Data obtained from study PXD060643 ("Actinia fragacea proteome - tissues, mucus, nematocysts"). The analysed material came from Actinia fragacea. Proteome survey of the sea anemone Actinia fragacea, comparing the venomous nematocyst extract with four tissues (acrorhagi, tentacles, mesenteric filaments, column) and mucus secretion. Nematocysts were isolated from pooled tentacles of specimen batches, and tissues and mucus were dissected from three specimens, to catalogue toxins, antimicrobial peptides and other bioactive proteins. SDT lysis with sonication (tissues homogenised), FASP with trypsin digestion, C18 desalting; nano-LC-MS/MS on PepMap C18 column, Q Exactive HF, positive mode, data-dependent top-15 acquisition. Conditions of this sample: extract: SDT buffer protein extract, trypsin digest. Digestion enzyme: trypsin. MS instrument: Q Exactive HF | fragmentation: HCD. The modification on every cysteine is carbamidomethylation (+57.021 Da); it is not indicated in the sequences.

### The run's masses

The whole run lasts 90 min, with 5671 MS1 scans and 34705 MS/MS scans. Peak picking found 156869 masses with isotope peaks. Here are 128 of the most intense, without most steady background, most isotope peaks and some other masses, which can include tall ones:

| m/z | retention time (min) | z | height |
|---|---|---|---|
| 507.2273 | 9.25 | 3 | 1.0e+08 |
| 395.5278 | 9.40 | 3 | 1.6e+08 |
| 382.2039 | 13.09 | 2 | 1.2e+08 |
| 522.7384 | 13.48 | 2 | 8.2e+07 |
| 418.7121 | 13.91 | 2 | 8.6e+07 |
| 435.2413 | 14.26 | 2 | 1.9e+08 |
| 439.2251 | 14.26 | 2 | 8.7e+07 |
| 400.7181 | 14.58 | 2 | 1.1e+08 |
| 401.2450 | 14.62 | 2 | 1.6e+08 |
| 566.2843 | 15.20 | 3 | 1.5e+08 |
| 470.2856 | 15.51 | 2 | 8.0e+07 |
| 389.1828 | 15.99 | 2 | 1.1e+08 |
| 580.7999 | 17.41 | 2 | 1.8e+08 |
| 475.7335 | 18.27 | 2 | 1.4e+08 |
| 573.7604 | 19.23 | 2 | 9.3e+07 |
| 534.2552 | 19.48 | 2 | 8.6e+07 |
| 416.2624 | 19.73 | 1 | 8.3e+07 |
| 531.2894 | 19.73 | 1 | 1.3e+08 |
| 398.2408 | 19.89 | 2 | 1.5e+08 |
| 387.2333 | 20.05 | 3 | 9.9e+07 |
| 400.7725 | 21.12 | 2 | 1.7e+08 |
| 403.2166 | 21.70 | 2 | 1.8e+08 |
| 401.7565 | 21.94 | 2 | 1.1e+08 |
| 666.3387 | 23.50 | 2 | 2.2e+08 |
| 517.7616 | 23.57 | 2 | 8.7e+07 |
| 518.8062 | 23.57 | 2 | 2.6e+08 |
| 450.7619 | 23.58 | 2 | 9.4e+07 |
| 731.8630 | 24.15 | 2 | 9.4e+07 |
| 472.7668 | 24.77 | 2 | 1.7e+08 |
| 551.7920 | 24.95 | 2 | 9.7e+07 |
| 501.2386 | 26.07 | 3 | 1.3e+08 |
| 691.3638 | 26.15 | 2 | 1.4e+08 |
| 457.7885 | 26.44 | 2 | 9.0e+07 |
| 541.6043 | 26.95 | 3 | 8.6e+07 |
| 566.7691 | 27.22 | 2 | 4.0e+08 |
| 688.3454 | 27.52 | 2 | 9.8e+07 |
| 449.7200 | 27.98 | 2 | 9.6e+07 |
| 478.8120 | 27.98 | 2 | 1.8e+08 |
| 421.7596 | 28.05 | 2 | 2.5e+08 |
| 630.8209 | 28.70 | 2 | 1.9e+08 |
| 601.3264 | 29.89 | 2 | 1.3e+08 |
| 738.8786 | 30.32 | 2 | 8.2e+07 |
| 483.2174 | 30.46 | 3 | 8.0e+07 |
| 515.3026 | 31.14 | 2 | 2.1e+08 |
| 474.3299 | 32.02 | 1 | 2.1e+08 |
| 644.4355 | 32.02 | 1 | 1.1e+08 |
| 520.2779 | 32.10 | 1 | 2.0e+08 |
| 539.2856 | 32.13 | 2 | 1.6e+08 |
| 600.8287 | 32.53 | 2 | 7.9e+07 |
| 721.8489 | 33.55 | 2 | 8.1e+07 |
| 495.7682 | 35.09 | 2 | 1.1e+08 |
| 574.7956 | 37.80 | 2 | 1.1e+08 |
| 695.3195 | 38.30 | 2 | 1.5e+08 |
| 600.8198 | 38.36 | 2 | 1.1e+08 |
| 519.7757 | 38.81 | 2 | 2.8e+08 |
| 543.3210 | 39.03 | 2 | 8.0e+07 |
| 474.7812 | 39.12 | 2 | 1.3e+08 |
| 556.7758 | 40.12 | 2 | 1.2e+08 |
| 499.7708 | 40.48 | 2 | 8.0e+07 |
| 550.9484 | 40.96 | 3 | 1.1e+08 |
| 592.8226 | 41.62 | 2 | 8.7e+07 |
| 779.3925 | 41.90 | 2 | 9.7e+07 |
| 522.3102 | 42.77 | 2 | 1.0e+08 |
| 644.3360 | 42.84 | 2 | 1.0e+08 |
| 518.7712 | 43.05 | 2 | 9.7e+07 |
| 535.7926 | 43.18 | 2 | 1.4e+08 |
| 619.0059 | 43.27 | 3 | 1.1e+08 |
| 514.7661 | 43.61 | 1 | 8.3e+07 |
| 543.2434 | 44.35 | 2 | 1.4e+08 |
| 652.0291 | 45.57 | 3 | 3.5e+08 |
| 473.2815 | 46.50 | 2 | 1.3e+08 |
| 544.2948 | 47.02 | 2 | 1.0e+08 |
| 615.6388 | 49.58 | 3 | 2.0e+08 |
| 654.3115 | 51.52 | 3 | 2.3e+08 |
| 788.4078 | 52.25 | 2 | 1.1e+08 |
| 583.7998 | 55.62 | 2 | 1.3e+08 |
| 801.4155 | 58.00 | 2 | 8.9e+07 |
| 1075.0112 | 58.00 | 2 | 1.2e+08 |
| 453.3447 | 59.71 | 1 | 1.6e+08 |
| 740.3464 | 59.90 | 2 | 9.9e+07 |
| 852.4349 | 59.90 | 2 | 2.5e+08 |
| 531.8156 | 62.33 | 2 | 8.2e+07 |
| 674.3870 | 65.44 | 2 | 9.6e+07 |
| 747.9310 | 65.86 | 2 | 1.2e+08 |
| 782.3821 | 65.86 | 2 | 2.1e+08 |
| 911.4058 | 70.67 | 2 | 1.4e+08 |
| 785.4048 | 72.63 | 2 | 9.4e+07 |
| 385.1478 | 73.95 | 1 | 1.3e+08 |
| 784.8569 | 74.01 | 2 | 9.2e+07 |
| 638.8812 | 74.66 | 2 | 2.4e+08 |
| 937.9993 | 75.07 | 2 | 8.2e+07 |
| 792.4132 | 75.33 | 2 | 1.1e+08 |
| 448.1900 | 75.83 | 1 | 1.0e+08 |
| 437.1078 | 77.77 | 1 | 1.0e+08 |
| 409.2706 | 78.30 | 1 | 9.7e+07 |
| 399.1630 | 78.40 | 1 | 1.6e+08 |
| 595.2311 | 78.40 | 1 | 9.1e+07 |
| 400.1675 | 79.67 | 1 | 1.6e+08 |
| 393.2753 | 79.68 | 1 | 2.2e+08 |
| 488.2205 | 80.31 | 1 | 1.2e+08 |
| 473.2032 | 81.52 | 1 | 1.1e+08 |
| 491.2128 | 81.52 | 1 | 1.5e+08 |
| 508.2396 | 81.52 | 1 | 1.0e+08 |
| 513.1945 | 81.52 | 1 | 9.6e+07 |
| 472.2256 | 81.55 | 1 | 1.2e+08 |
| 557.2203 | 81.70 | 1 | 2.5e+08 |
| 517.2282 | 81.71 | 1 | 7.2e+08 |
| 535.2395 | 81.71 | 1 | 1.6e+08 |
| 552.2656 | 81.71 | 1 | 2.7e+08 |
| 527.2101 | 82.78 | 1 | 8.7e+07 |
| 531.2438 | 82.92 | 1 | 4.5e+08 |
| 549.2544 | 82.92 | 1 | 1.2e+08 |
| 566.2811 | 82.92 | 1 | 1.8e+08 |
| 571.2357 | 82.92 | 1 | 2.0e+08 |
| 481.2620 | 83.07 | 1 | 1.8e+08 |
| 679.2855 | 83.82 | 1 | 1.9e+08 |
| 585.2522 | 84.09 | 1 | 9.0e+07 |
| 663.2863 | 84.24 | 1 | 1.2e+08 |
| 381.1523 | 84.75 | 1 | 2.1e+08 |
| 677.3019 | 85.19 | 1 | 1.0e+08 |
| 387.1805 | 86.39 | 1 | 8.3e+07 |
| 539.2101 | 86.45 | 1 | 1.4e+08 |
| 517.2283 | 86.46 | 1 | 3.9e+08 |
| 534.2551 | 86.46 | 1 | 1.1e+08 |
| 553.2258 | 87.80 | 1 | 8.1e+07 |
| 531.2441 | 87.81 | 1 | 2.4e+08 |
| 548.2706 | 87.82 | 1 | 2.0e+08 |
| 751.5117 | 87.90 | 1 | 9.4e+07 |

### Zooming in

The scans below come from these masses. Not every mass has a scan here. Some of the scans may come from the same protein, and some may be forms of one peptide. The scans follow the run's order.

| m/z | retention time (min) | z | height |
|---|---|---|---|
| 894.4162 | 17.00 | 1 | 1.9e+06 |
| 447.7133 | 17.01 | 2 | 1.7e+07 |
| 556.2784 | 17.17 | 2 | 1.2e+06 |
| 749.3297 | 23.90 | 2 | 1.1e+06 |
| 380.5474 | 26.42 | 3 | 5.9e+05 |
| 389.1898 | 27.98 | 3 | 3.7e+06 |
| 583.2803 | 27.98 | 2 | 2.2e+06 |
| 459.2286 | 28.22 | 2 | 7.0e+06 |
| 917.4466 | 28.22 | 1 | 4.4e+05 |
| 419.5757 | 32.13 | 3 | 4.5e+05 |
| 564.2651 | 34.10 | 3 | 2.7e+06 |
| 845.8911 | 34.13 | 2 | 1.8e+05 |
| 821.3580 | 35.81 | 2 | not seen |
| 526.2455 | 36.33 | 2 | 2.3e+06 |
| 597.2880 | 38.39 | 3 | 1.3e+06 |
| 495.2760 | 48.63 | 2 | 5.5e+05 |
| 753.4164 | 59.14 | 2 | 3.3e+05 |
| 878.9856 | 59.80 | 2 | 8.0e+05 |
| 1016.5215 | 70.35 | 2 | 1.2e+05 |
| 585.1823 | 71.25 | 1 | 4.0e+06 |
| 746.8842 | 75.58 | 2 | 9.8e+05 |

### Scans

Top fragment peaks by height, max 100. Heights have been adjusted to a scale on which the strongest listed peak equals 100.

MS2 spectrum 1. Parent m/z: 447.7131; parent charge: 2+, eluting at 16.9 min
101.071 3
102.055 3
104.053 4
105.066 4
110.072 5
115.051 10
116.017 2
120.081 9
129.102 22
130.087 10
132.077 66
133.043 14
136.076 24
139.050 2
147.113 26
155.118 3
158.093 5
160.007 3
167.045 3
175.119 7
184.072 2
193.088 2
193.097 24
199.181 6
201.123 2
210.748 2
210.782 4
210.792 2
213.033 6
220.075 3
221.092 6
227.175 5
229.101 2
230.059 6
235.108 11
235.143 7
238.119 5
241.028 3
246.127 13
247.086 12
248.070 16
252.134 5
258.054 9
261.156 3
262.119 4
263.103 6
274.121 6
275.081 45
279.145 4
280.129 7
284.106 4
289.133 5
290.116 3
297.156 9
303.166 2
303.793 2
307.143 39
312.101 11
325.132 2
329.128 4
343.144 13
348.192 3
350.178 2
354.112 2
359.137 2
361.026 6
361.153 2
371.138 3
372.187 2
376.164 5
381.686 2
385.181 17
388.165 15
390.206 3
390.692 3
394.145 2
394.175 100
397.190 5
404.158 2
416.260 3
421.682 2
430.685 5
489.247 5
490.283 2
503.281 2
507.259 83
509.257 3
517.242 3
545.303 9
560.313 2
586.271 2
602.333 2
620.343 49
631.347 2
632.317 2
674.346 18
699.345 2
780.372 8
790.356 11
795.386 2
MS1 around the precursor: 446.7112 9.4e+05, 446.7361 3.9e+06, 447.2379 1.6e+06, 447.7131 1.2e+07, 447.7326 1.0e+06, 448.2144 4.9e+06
Annotation: y1 (147.113), y2 (307.143), y3 (394.175), y4 (507.259), y5 (620.343), y6 (780.372), y6^2 (390.692), b2 (275.081), b3 (388.165), y1-18 (129.102), y1-17 (130.087), y2-18 (289.133), y2-17 (290.116), y3-18 (376.164), y4-18 (489.247), y5-18 (602.333), y6-18^2 (381.686), b2-17 (258.054), b3-17 (371.138), a2 (247.086), internal LI-28 (199.181), internal IS (201.123), internal SC-28 (220.075), internal LI (227.175), internal SC-18 (230.059), internal CL-28 (246.127), internal SC (248.070), internal CL (274.121), internal ISC-18 (343.144), internal ISC (361.153), immonium C(cam) (133.043)
Best match: NCLISCK, 99%

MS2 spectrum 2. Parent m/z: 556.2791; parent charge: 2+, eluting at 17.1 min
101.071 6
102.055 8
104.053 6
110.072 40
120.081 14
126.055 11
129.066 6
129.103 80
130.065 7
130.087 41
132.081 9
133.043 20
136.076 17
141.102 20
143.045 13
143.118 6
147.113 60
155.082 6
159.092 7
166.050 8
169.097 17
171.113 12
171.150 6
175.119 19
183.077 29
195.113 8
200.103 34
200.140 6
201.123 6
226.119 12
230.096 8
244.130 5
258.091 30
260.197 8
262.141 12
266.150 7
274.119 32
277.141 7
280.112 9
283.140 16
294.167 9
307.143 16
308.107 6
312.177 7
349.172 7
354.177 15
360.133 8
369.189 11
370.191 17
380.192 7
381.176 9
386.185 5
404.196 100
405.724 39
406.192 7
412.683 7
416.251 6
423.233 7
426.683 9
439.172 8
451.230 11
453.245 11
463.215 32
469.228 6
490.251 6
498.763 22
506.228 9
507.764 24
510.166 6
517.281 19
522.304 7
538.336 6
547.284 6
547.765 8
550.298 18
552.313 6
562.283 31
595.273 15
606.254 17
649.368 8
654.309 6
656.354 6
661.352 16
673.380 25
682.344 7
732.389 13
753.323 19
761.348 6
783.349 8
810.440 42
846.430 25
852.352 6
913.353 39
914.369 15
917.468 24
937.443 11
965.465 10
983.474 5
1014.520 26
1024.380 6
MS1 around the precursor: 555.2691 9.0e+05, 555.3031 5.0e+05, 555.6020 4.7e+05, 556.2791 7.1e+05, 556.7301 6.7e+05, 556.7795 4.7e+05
Annotation: y1 (147.113), y2 (260.197), y4 (517.281), y5 (673.380), y6 (810.440), y6^2 (405.724), y7^2 (498.763), b3 (439.172), b4 (595.273), b6 (852.352), b6^2 (426.683), y1-18 (129.103), y1-17 (130.087), y5-17 (656.354), y7-17^2 (490.251), a2 (274.119), parent-17^2 (547.765), immonium H (110.072), immonium C(cam) (133.043), immonium W (159.092)
Best match: DWHRPCLK, 99%

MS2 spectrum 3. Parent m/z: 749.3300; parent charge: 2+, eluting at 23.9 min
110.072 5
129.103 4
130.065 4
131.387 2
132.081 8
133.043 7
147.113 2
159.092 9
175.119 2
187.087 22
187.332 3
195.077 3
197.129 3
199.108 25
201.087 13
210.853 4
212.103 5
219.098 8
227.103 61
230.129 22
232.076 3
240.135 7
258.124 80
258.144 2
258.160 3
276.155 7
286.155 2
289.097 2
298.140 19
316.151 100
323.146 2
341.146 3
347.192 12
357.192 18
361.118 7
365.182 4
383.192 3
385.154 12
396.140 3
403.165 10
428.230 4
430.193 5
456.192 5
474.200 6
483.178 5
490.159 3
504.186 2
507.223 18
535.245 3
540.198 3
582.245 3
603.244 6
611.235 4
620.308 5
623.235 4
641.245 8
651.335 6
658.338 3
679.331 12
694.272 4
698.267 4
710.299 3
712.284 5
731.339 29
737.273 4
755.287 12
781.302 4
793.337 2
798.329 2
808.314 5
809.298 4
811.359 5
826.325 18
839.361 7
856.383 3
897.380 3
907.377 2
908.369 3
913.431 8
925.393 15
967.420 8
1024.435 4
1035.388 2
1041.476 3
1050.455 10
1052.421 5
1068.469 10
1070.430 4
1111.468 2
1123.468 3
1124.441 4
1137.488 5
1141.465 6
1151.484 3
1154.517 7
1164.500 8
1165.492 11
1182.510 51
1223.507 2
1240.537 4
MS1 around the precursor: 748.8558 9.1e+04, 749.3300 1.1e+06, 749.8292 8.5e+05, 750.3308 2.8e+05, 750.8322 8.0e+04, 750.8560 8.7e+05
Annotation: y2 (219.098), y3 (316.151), y4 (430.193), y10 (1070.430), y11 (1141.465), y12 (1240.537), b2 (258.124), b3 (357.192), b4 (428.230), b7 (679.331), b8 (839.361), b9 (967.420), b10 (1068.469), b11 (1182.510), y2-18 (201.087), y3-18 (298.140), y10-18 (1052.421), y11-18 (1123.468), y11-17 (1124.441), y12-17 (1223.507), b10-18 (1050.455), b11-18 (1164.500), b11-17 (1165.492), a2 (230.129), a7 (651.335), a11 (1154.517), internal PE-28 (199.108), internal NP (212.103), internal PE (227.103), internal WV-28 (258.160), internal WV (286.155), internal CQ (289.097), internal AGGH (323.146), internal NPE (341.146), internal GHCQ (483.178), internal CQTN (504.186), immonium H (110.072), immonium C(cam) (133.043), immonium W (159.092)
Best match: AWVAGGHCQTNPEA, 99%

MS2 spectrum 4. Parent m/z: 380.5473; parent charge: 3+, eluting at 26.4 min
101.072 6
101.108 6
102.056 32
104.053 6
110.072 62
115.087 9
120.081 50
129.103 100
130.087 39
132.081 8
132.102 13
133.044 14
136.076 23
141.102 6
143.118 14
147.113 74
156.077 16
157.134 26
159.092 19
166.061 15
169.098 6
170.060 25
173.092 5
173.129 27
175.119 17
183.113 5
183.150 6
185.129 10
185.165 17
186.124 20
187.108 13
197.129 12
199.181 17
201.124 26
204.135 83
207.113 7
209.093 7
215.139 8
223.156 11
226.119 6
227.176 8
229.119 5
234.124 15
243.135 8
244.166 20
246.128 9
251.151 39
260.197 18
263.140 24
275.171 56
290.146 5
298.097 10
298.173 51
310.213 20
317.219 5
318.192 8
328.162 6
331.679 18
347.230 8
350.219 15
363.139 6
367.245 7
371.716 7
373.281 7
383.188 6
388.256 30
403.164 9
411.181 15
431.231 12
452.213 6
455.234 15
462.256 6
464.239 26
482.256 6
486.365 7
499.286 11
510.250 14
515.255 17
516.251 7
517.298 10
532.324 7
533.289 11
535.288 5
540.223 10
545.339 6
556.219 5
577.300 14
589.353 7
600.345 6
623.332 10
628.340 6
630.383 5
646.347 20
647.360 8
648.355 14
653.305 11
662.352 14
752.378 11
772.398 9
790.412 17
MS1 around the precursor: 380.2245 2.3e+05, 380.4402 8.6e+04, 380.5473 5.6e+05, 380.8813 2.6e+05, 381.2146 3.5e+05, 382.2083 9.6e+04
Annotation: y1 (147.113), y2 (204.135), y3 (275.171), y4 (388.256), y5 (517.298), y6 (630.383), y7 (790.412), y8^2 (464.239), b3 (350.219), b4 (510.250), b5 (623.332), b6 (752.378), y1-18 (129.103), y1-17 (130.087), y2-18 (186.124), y2-17 (187.108), y5-18 (499.286), y7-18 (772.398), y8-18^2 (455.234), a2 (185.165), a4 (482.256), internal CLE (403.164), internal LHC (411.181), internal CLEL (516.251), internal HCLE (540.223), immonium K (101.108), immonium E (102.056), immonium H (110.072), immonium C(cam) (133.044)
Best match: VLHCLELAGK, 99%

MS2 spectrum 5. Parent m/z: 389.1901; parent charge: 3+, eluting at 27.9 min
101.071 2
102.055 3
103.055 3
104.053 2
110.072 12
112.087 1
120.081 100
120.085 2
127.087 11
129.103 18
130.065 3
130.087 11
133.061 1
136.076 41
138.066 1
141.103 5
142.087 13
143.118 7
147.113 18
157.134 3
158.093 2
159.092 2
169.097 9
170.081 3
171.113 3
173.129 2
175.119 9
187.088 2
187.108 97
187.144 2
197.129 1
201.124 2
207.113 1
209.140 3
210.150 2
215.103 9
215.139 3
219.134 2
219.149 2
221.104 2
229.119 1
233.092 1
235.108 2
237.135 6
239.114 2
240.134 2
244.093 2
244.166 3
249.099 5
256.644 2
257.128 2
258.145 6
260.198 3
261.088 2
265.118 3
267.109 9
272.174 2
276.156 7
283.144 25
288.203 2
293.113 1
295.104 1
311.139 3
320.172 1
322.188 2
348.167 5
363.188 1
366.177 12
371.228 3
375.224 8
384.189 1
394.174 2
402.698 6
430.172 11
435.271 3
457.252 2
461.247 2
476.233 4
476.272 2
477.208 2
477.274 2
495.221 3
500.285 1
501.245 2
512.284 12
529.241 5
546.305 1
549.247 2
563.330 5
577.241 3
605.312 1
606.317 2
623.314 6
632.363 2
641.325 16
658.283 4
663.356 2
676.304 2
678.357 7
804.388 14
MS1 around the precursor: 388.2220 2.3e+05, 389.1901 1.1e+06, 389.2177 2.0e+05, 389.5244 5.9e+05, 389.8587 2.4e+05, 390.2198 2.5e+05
Annotation: y1 (147.113), y2 (276.156), y3 (375.224), y4 (512.284), y4^2 (256.644), y5 (641.325), y6 (804.388), y6^2 (402.698), y7^2 (476.233), b2 (215.103), y1-18 (129.103), y1-17 (130.087), y2-18 (258.145), y5-18 (623.314), a2 (187.108), internal VE-28 (201.124), internal HV-28 (209.140), internal VE (229.119), internal HV (237.135), internal EH-28 (239.114), internal EH-18 (249.099), internal YE-28 (265.118), internal EH (267.109), internal FY-28 (283.144), internal YE (293.113), internal FY (311.139), internal EHV-18 (348.167), internal EHV (366.177), internal YEH (430.172), internal EHVE (495.221), internal YEHV (529.241), internal FYEH (577.241), immonium E (102.055), immonium H (110.072), immonium F (120.081), immonium Y (136.076)
Best match: DVFYEHVEK, 99%

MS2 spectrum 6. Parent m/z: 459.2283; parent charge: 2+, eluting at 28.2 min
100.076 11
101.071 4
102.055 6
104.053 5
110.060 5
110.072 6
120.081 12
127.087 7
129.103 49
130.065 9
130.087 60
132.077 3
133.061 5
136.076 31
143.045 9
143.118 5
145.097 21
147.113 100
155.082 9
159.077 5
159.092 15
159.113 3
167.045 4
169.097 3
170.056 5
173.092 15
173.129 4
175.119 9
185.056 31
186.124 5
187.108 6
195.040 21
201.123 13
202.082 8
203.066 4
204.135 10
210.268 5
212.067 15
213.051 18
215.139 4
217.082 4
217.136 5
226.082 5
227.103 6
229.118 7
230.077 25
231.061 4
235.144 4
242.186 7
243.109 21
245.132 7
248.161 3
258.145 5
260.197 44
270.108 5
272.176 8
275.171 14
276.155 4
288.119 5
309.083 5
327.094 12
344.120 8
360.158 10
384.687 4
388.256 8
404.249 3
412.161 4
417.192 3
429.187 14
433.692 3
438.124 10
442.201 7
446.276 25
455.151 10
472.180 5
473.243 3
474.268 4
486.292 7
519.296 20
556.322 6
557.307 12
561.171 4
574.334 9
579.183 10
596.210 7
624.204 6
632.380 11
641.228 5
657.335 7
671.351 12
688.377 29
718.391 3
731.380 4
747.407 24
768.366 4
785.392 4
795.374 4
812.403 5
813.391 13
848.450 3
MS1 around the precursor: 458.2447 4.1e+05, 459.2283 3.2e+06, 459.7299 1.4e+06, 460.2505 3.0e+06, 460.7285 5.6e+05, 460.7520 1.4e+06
Annotation: y1 (147.113), y2 (260.197), y3 (446.276), y4 (574.334), y5 (688.377), b2 (230.077), b3 (344.120), b4 (472.180), y1-18 (129.103), y1-17 (130.087), y2-18 (242.186), y4-18 (556.322), y4-17 (557.307), y5-17 (671.351), y6-17 (785.392), b2-18 (212.067), b2-17 (213.051), b3-17 (327.094), b4-17 (455.151), b5-17 (641.228), a2 (202.082), internal NQW (429.187), immonium Q (101.071), immonium W (159.092)
Best match: DNNQWLK, 99%

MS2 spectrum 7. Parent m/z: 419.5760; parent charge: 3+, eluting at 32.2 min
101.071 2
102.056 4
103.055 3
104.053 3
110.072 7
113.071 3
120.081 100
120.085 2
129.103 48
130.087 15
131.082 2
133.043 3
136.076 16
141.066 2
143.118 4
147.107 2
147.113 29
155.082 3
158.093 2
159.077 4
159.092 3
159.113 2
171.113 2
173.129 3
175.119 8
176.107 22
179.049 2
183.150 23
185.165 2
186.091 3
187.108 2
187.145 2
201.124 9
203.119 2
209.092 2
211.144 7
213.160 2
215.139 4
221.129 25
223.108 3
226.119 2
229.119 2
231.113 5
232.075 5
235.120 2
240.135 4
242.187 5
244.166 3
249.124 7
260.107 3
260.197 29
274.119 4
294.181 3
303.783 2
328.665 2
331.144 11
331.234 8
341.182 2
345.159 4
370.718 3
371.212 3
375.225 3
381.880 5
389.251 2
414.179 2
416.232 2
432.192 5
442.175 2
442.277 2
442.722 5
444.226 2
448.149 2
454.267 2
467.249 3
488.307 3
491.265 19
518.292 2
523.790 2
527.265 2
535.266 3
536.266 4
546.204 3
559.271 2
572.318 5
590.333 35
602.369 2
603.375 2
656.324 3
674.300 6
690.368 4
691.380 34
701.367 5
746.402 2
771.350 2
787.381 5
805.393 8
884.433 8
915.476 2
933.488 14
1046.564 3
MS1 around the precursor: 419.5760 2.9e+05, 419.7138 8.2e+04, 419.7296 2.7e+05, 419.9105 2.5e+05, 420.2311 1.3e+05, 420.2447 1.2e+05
Annotation: y1 (147.113), y2 (260.197), y3^2 (187.145), y4 (488.307), b5 (559.271), b6 (656.324), b6^2 (328.665), b8 (884.433), b8^2 (442.722), y1-18 (129.103), y1-17 (130.087), y2-18 (242.187), immonium E (102.056)
Best match: KSEVN(deam)PIDLLK, 75%

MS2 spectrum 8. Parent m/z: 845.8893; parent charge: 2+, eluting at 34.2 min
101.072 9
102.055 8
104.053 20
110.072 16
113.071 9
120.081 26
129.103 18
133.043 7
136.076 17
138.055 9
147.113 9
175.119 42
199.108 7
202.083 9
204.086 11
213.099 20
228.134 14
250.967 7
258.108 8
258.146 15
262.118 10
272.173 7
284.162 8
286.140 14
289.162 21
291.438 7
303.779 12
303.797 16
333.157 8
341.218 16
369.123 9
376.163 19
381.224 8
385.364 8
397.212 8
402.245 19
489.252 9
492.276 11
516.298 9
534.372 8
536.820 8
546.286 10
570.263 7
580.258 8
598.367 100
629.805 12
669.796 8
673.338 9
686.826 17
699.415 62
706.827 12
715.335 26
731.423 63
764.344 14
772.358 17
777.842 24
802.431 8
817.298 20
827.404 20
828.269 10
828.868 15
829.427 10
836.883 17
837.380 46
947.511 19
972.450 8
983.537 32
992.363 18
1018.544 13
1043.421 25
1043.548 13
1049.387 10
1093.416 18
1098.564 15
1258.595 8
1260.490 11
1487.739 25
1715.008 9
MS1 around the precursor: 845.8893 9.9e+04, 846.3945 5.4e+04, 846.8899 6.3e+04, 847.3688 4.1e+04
Annotation: y1 (175.119), y2 (289.162), y3 (402.245), y5 (598.367), y6 (699.415), y8 (983.537), y8^2 (492.276), y9 (1098.564), y10 (1258.595), y10^2 (629.805), y11^2 (686.826), y12^2 (715.335), y13^2 (772.358), b2 (262.118), b8 (992.363), b9 (1093.416), y12-17^2 (706.827), b7-17 (828.269), parent-18^2 (836.883), parent-17^2 (837.380), internal TP (199.108), internal LN (228.134), immonium H (110.072), immonium F (120.081), immonium C(cam) (133.043)
Best match: FNGNCDHFTPVLNR, 99%

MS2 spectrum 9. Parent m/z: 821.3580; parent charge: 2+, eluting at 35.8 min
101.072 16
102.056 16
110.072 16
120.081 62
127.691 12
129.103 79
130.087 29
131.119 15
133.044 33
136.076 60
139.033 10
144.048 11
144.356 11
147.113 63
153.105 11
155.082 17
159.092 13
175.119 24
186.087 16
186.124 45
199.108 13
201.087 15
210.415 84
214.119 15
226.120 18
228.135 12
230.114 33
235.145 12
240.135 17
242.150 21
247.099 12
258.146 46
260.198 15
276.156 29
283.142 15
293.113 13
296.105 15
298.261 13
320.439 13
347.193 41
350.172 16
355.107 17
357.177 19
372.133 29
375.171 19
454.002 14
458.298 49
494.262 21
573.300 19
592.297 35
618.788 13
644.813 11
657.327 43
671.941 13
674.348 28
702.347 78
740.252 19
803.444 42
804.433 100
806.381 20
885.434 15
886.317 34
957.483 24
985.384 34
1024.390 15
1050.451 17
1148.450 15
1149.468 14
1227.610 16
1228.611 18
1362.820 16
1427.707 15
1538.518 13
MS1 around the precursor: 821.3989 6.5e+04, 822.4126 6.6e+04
Annotation: y1 (147.113), y2 (276.156), y3 (347.193), y4 (494.262), y5 (657.327), y7 (885.434), b3 (372.133), b7 (886.317), b8 (985.384), b9 (1148.450), y1-18 (129.103), y1-17 (130.087), y2-18 (258.146), b3-17 (355.107), b6-17 (740.252), a1 (133.044), immonium E (102.056), immonium F (120.081), immonium Y (136.076)
Best match: CPNCN(-nh3)KEVYFAEK, 60%; CPN(-nh3)CNKEVYFAEK, 10%
The fragments leave the site open.

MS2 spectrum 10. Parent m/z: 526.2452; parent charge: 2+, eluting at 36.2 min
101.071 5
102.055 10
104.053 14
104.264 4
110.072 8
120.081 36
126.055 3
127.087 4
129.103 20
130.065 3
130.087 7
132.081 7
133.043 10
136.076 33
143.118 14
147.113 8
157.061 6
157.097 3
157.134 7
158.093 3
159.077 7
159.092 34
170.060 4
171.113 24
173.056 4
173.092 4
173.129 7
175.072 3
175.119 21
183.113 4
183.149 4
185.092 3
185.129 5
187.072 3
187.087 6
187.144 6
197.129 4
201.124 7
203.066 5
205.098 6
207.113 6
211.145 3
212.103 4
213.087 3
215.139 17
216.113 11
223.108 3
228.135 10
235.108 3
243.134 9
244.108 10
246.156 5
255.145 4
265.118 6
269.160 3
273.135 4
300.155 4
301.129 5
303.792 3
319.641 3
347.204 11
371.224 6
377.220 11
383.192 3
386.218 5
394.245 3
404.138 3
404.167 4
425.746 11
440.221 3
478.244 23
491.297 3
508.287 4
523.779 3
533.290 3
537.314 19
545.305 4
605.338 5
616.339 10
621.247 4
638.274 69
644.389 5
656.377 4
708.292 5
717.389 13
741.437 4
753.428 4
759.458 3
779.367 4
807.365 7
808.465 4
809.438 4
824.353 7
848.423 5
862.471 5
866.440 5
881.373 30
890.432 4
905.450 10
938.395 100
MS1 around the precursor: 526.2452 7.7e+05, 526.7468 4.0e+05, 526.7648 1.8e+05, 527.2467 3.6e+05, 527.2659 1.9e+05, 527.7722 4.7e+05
Annotation: y1 (175.119), y2 (246.156), y3 (347.204), y4 (478.244), y5 (638.274), y5^2 (319.641), y6 (824.353), y7 (881.373), y8 (938.395), b2 (171.113), b3 (228.135), y1-17 (158.093), y5-17 (621.247), y6-17^2 (404.167), a2 (143.118), internal TA (173.092), internal GW-28 (216.113), internal GW (244.108), internal GGW (301.129), internal GWC (404.138), immonium M (104.053), immonium C(cam) (133.043), immonium W (159.092)
Best match: IGGWCMTAR, 99%

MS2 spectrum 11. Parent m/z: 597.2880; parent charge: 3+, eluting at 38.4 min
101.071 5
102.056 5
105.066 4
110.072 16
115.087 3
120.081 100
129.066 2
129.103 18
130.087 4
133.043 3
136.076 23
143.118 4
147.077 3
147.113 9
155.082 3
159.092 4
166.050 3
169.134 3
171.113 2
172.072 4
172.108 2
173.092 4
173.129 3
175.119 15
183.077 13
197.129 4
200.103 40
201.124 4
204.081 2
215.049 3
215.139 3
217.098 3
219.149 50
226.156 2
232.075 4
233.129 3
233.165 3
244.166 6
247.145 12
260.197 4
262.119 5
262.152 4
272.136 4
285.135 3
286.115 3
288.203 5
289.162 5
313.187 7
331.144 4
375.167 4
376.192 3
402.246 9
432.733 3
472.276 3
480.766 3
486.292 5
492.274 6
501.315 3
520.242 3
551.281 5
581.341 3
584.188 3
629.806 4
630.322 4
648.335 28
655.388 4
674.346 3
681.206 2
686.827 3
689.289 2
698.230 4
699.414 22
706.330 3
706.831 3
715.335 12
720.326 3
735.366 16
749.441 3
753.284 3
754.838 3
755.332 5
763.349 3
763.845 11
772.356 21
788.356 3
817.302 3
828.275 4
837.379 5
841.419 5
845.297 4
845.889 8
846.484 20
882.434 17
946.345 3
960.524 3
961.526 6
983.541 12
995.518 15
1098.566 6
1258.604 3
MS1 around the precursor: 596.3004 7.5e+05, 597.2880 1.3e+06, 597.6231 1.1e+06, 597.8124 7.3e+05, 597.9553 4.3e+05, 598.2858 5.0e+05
Compared with scan 8, this peptide measures about 99.08 Da heavier. The peaks in common include that scan's y8, y8^2, y9, y10, y10^2, y11^2, y12^2 and y13^2.
Annotation: y1 (175.119), y2 (289.162), y3 (402.246), y4 (501.315), y6 (699.414), y7 (846.484), y8 (983.541), y8^2 (492.274), y9 (1098.566), y10 (1258.604), y10^2 (629.806), y11^2 (686.827), y12^2 (715.335), y13^2 (772.356), y14^2 (845.889), b2 (247.145), y2-17 (272.136), y5-17 (581.341), y12-18^2 (706.330), y12-17^2 (706.831), y13-18^2 (763.349), y13-17^2 (763.845), y14-17^2 (837.379), a2 (219.149), internal PV-28 (169.134), internal NG (172.072), internal PV (197.129), internal FN (262.119), internal HF (285.135), internal NGN (286.115), immonium H (110.072), immonium F (120.081), immonium C(cam) (133.043)
Best match: VFNGNCDHFTPVLNR, 99%

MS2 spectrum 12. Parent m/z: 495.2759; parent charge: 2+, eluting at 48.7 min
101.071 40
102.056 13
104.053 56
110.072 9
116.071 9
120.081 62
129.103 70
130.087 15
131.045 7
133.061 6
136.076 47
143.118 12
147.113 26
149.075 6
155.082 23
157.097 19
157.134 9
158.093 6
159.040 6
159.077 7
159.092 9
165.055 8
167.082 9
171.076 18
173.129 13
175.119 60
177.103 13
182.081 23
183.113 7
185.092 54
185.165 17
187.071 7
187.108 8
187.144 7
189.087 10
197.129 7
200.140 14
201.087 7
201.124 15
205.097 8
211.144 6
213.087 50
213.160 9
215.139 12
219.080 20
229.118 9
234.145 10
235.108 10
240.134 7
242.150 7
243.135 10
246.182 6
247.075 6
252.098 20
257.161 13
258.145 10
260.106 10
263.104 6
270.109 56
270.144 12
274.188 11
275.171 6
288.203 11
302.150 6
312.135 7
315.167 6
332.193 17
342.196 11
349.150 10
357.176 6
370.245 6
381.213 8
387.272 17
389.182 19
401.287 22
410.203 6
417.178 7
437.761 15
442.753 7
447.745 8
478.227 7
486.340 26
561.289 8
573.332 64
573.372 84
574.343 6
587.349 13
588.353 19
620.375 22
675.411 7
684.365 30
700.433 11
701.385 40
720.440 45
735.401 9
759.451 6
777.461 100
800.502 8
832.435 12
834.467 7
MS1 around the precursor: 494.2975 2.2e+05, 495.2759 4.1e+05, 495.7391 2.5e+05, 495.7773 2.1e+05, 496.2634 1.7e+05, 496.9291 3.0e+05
Annotation: y1 (175.119), y2 (274.188), y3 (387.272), y4 (486.340), y5 (573.372), y6 (720.440), y7 (777.461), y8^2 (437.761), b2 (213.087), b3 (270.109), b4 (417.178), y1-17 (158.093), y2-17 (257.161), y3-17 (370.245), y7-18 (759.451), b3-18 (252.098), a2 (185.092), a4 (389.182), internal PGF (302.150), immonium F (120.081)
Best match: DPGFSVIVR, 99%

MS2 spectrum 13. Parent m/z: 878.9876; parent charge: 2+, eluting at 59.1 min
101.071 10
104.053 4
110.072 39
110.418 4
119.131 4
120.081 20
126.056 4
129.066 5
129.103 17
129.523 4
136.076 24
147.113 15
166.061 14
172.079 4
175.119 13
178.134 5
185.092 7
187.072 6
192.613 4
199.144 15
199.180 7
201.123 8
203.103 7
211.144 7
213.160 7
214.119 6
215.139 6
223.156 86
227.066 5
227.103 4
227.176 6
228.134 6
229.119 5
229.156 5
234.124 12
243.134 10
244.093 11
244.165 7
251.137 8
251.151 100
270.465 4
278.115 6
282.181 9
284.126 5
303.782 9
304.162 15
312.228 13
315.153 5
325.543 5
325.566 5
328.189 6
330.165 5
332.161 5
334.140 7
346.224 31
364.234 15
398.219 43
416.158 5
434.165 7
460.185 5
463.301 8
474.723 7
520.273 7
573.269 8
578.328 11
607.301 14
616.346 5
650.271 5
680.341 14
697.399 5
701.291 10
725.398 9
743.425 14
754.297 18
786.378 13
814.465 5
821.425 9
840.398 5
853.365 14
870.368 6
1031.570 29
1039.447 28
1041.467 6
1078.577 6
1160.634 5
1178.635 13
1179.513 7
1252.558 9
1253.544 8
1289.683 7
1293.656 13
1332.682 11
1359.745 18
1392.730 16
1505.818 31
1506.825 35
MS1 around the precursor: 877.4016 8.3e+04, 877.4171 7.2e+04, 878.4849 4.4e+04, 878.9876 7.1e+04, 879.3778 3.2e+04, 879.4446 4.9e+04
Annotation: y1 (147.113), y5 (520.273), y6 (607.301), y8 (821.425), y10 (1031.570), y11 (1178.635), y12 (1293.656), y13 (1392.730), y14 (1505.818), b2 (251.151), b3 (364.234), b4 (463.301), b5 (578.328), b6 (725.398), y1-18 (129.103), y2-17 (201.123), y11-18 (1160.634), b3-18 (346.224), a2 (223.156), a6 (697.399), internal IL-28 (199.180), internal PL (211.144), internal LV (213.160), internal LT (215.139), internal IL (227.176), immonium Q (101.071), immonium H (110.072), immonium F (120.081), y14+i (1506.825)
Best match: HILVDFPLTISSQSAK as its M+1 isotope, 99%

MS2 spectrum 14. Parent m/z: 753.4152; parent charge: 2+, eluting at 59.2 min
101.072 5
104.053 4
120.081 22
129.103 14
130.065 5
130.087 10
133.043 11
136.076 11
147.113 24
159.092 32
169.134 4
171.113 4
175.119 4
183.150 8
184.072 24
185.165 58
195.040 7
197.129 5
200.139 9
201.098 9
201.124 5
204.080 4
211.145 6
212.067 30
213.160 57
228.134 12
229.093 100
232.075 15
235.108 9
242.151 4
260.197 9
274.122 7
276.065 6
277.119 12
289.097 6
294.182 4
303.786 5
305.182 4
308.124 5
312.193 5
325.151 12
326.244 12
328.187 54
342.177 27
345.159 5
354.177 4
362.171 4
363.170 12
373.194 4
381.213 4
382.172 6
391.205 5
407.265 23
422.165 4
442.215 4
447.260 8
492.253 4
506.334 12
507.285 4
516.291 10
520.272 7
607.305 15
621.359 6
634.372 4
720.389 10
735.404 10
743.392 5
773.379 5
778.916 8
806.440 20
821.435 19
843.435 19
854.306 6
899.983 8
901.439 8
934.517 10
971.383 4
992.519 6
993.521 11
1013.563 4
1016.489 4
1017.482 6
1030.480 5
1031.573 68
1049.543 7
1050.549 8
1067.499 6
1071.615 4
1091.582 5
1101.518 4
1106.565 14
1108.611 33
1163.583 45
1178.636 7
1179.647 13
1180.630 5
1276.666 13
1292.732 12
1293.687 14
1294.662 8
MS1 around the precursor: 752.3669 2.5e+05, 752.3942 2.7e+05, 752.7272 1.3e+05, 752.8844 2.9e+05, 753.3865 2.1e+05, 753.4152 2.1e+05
Annotation: y1 (147.113), y3 (305.182), y5 (520.272), y6 (607.305), y7 (720.389), y8 (821.435), y9 (934.517), y10 (1031.573), y10^2 (516.291), y11 (1178.636), b2 (213.160), b3 (328.187), y1-18 (129.103), y1-17 (130.087), y2-18 (200.139), y2-17 (201.124), y10-18 (1013.563), y10-18^2 (507.285), a2 (185.165), internal PLT-18 (294.182), internal PLT (312.193), internal VDF (362.171), immonium Q (101.072), immonium F (120.081)
Best match: LVDFPLTISSQSAK, 99%

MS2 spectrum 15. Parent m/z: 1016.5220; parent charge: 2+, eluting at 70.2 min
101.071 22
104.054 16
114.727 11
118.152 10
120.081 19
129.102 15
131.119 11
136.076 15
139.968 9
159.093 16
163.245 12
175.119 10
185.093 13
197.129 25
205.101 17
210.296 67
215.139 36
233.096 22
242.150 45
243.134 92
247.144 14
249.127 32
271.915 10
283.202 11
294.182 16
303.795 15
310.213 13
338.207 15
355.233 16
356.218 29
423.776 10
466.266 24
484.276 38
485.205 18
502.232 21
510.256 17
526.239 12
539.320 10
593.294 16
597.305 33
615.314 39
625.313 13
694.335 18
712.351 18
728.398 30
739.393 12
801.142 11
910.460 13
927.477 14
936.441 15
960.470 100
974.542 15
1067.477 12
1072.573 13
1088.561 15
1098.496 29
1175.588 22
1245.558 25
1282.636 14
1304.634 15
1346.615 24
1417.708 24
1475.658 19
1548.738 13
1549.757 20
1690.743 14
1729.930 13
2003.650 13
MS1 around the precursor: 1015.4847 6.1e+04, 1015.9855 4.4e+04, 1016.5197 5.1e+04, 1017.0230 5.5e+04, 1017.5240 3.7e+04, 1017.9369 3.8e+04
Annotation: y2 (249.127), y9 (960.470), y10 (1088.561), y11 (1175.588), y12 (1304.634), y13 (1417.708), y14 (1548.738), b2 (243.134), b3 (356.218), b4 (484.276), b5 (615.314), b6 (728.398), b9 (1072.573), b3-18 (338.207), b4-18 (466.266), b5-18 (597.305), a2 (215.139), internal PV (197.129), internal TM-28 (205.101), internal TM (233.096), internal IQ (242.150), internal PPV (294.182), internal LIQ (355.233), internal QMLE (502.232), internal PPVSE (510.256), immonium Q (101.071), immonium M (104.054)
Best match: ELIQMLESKPPVSETTMV, 99%

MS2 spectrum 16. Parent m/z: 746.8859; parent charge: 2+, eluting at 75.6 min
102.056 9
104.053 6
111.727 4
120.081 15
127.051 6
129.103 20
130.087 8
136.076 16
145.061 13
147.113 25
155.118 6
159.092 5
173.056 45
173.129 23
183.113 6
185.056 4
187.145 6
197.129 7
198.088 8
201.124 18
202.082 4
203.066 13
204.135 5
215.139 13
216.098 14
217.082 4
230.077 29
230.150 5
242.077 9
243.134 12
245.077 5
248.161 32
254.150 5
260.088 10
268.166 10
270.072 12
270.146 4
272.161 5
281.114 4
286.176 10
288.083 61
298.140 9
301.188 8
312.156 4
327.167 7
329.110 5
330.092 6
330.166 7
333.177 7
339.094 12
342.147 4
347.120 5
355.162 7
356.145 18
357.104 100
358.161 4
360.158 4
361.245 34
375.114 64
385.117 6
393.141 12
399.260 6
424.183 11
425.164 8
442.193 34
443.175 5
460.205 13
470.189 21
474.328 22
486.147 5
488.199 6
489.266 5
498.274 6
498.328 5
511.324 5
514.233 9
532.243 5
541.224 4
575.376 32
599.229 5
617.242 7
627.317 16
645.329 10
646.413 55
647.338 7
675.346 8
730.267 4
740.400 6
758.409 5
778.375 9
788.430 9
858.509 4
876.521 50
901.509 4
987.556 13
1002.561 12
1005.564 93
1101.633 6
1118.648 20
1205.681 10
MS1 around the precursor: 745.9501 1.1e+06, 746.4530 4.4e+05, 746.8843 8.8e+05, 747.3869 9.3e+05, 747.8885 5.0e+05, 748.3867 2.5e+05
Annotation: -
Best match: not identified

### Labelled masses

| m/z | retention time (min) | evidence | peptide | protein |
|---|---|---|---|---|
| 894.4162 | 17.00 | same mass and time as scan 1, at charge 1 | NCLISCK | Metalloendopeptidase (A0A6P8IH27) |
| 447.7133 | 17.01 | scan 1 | NCLISCK | Metalloendopeptidase (A0A6P8IH27) |
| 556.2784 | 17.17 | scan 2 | DWHRPCLK | Cysteine-rich protein 2-like (A0A6P8I2K4) |
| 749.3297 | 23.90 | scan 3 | AWVAGGHCQTNPEA | Metalloendopeptidase (A0A6P8IH27) |
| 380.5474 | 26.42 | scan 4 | VLHCLELAGK | Biliverdin reductase A-like (A0A6P8HCP8) |
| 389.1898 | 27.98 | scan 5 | DVFYEHVEK | Metalloendopeptidase (A0A6P8IH27) |
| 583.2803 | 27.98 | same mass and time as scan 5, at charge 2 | DVFYEHVEK | Metalloendopeptidase (A0A6P8IH27) |
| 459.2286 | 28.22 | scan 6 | DNNQWLK | Metalloendopeptidase (A0A6P8IH27) |
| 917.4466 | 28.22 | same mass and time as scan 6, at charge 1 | DNNQWLK | Metalloendopeptidase (A0A6P8IH27) |
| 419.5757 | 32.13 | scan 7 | KSEVN(deam)PIDLLK (uncertain) | Leucine-rich repeat-containing protein 74B-like (A0A6P8HKG9), if the peptide is right |
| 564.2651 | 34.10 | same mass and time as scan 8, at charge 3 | FNGNCDHFTPVLNR | Metalloendopeptidase (A0A6P8IH27) |
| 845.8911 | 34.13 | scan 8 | FNGNCDHFTPVLNR | Metalloendopeptidase (A0A6P8IH27) |
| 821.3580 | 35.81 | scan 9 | CPNCN(-nh3)KEVYFAEK (uncertain) | Cysteine-rich protein 2-like (A0A6P8I2K4), if the peptide is right |
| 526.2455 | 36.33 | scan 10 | IGGWCMTAR | Metalloendopeptidase (A0A6P8IH27) |
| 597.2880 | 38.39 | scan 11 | VFNGNCDHFTPVLNR | Metalloendopeptidase (A0A6P8IH27) |
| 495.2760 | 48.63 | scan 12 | DPGFSVIVR | Uncharacterized protein LOC116306827 (A0A6P8IZ73) |
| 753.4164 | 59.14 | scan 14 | LVDFPLTISSQSAK | Biliverdin reductase A-like (A0A6P8HCP8) |
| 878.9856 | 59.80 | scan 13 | HILVDFPLTISSQSAK as its M+1 isotope | Biliverdin reductase A-like (A0A6P8HCP8) |
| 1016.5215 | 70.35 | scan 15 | ELIQMLESKPPVSETTMV | Biliverdin reductase A-like (A0A6P8HCP8) |
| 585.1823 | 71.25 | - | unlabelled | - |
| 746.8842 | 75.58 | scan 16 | unlabelled | - |

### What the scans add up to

- Scans 1, 3, 5, 6, 8, 10 and 11: 7 peptides of Metalloendopeptidase (LOC116301183, A0A6P8IH27, Actinia tenebrosa). These scans cover residues 343-356, 463-469, 532-547, 565-573 and 591-605 of its 637 residues.
- Scans 4, 13, 14 and 15: 4 peptides of Biliverdin reductase A-like (LOC116290024, A0A6P8HCP8, Actinia tenebrosa). These scans cover residues 88-103, 130-147 and 295-304 of its 313 residues.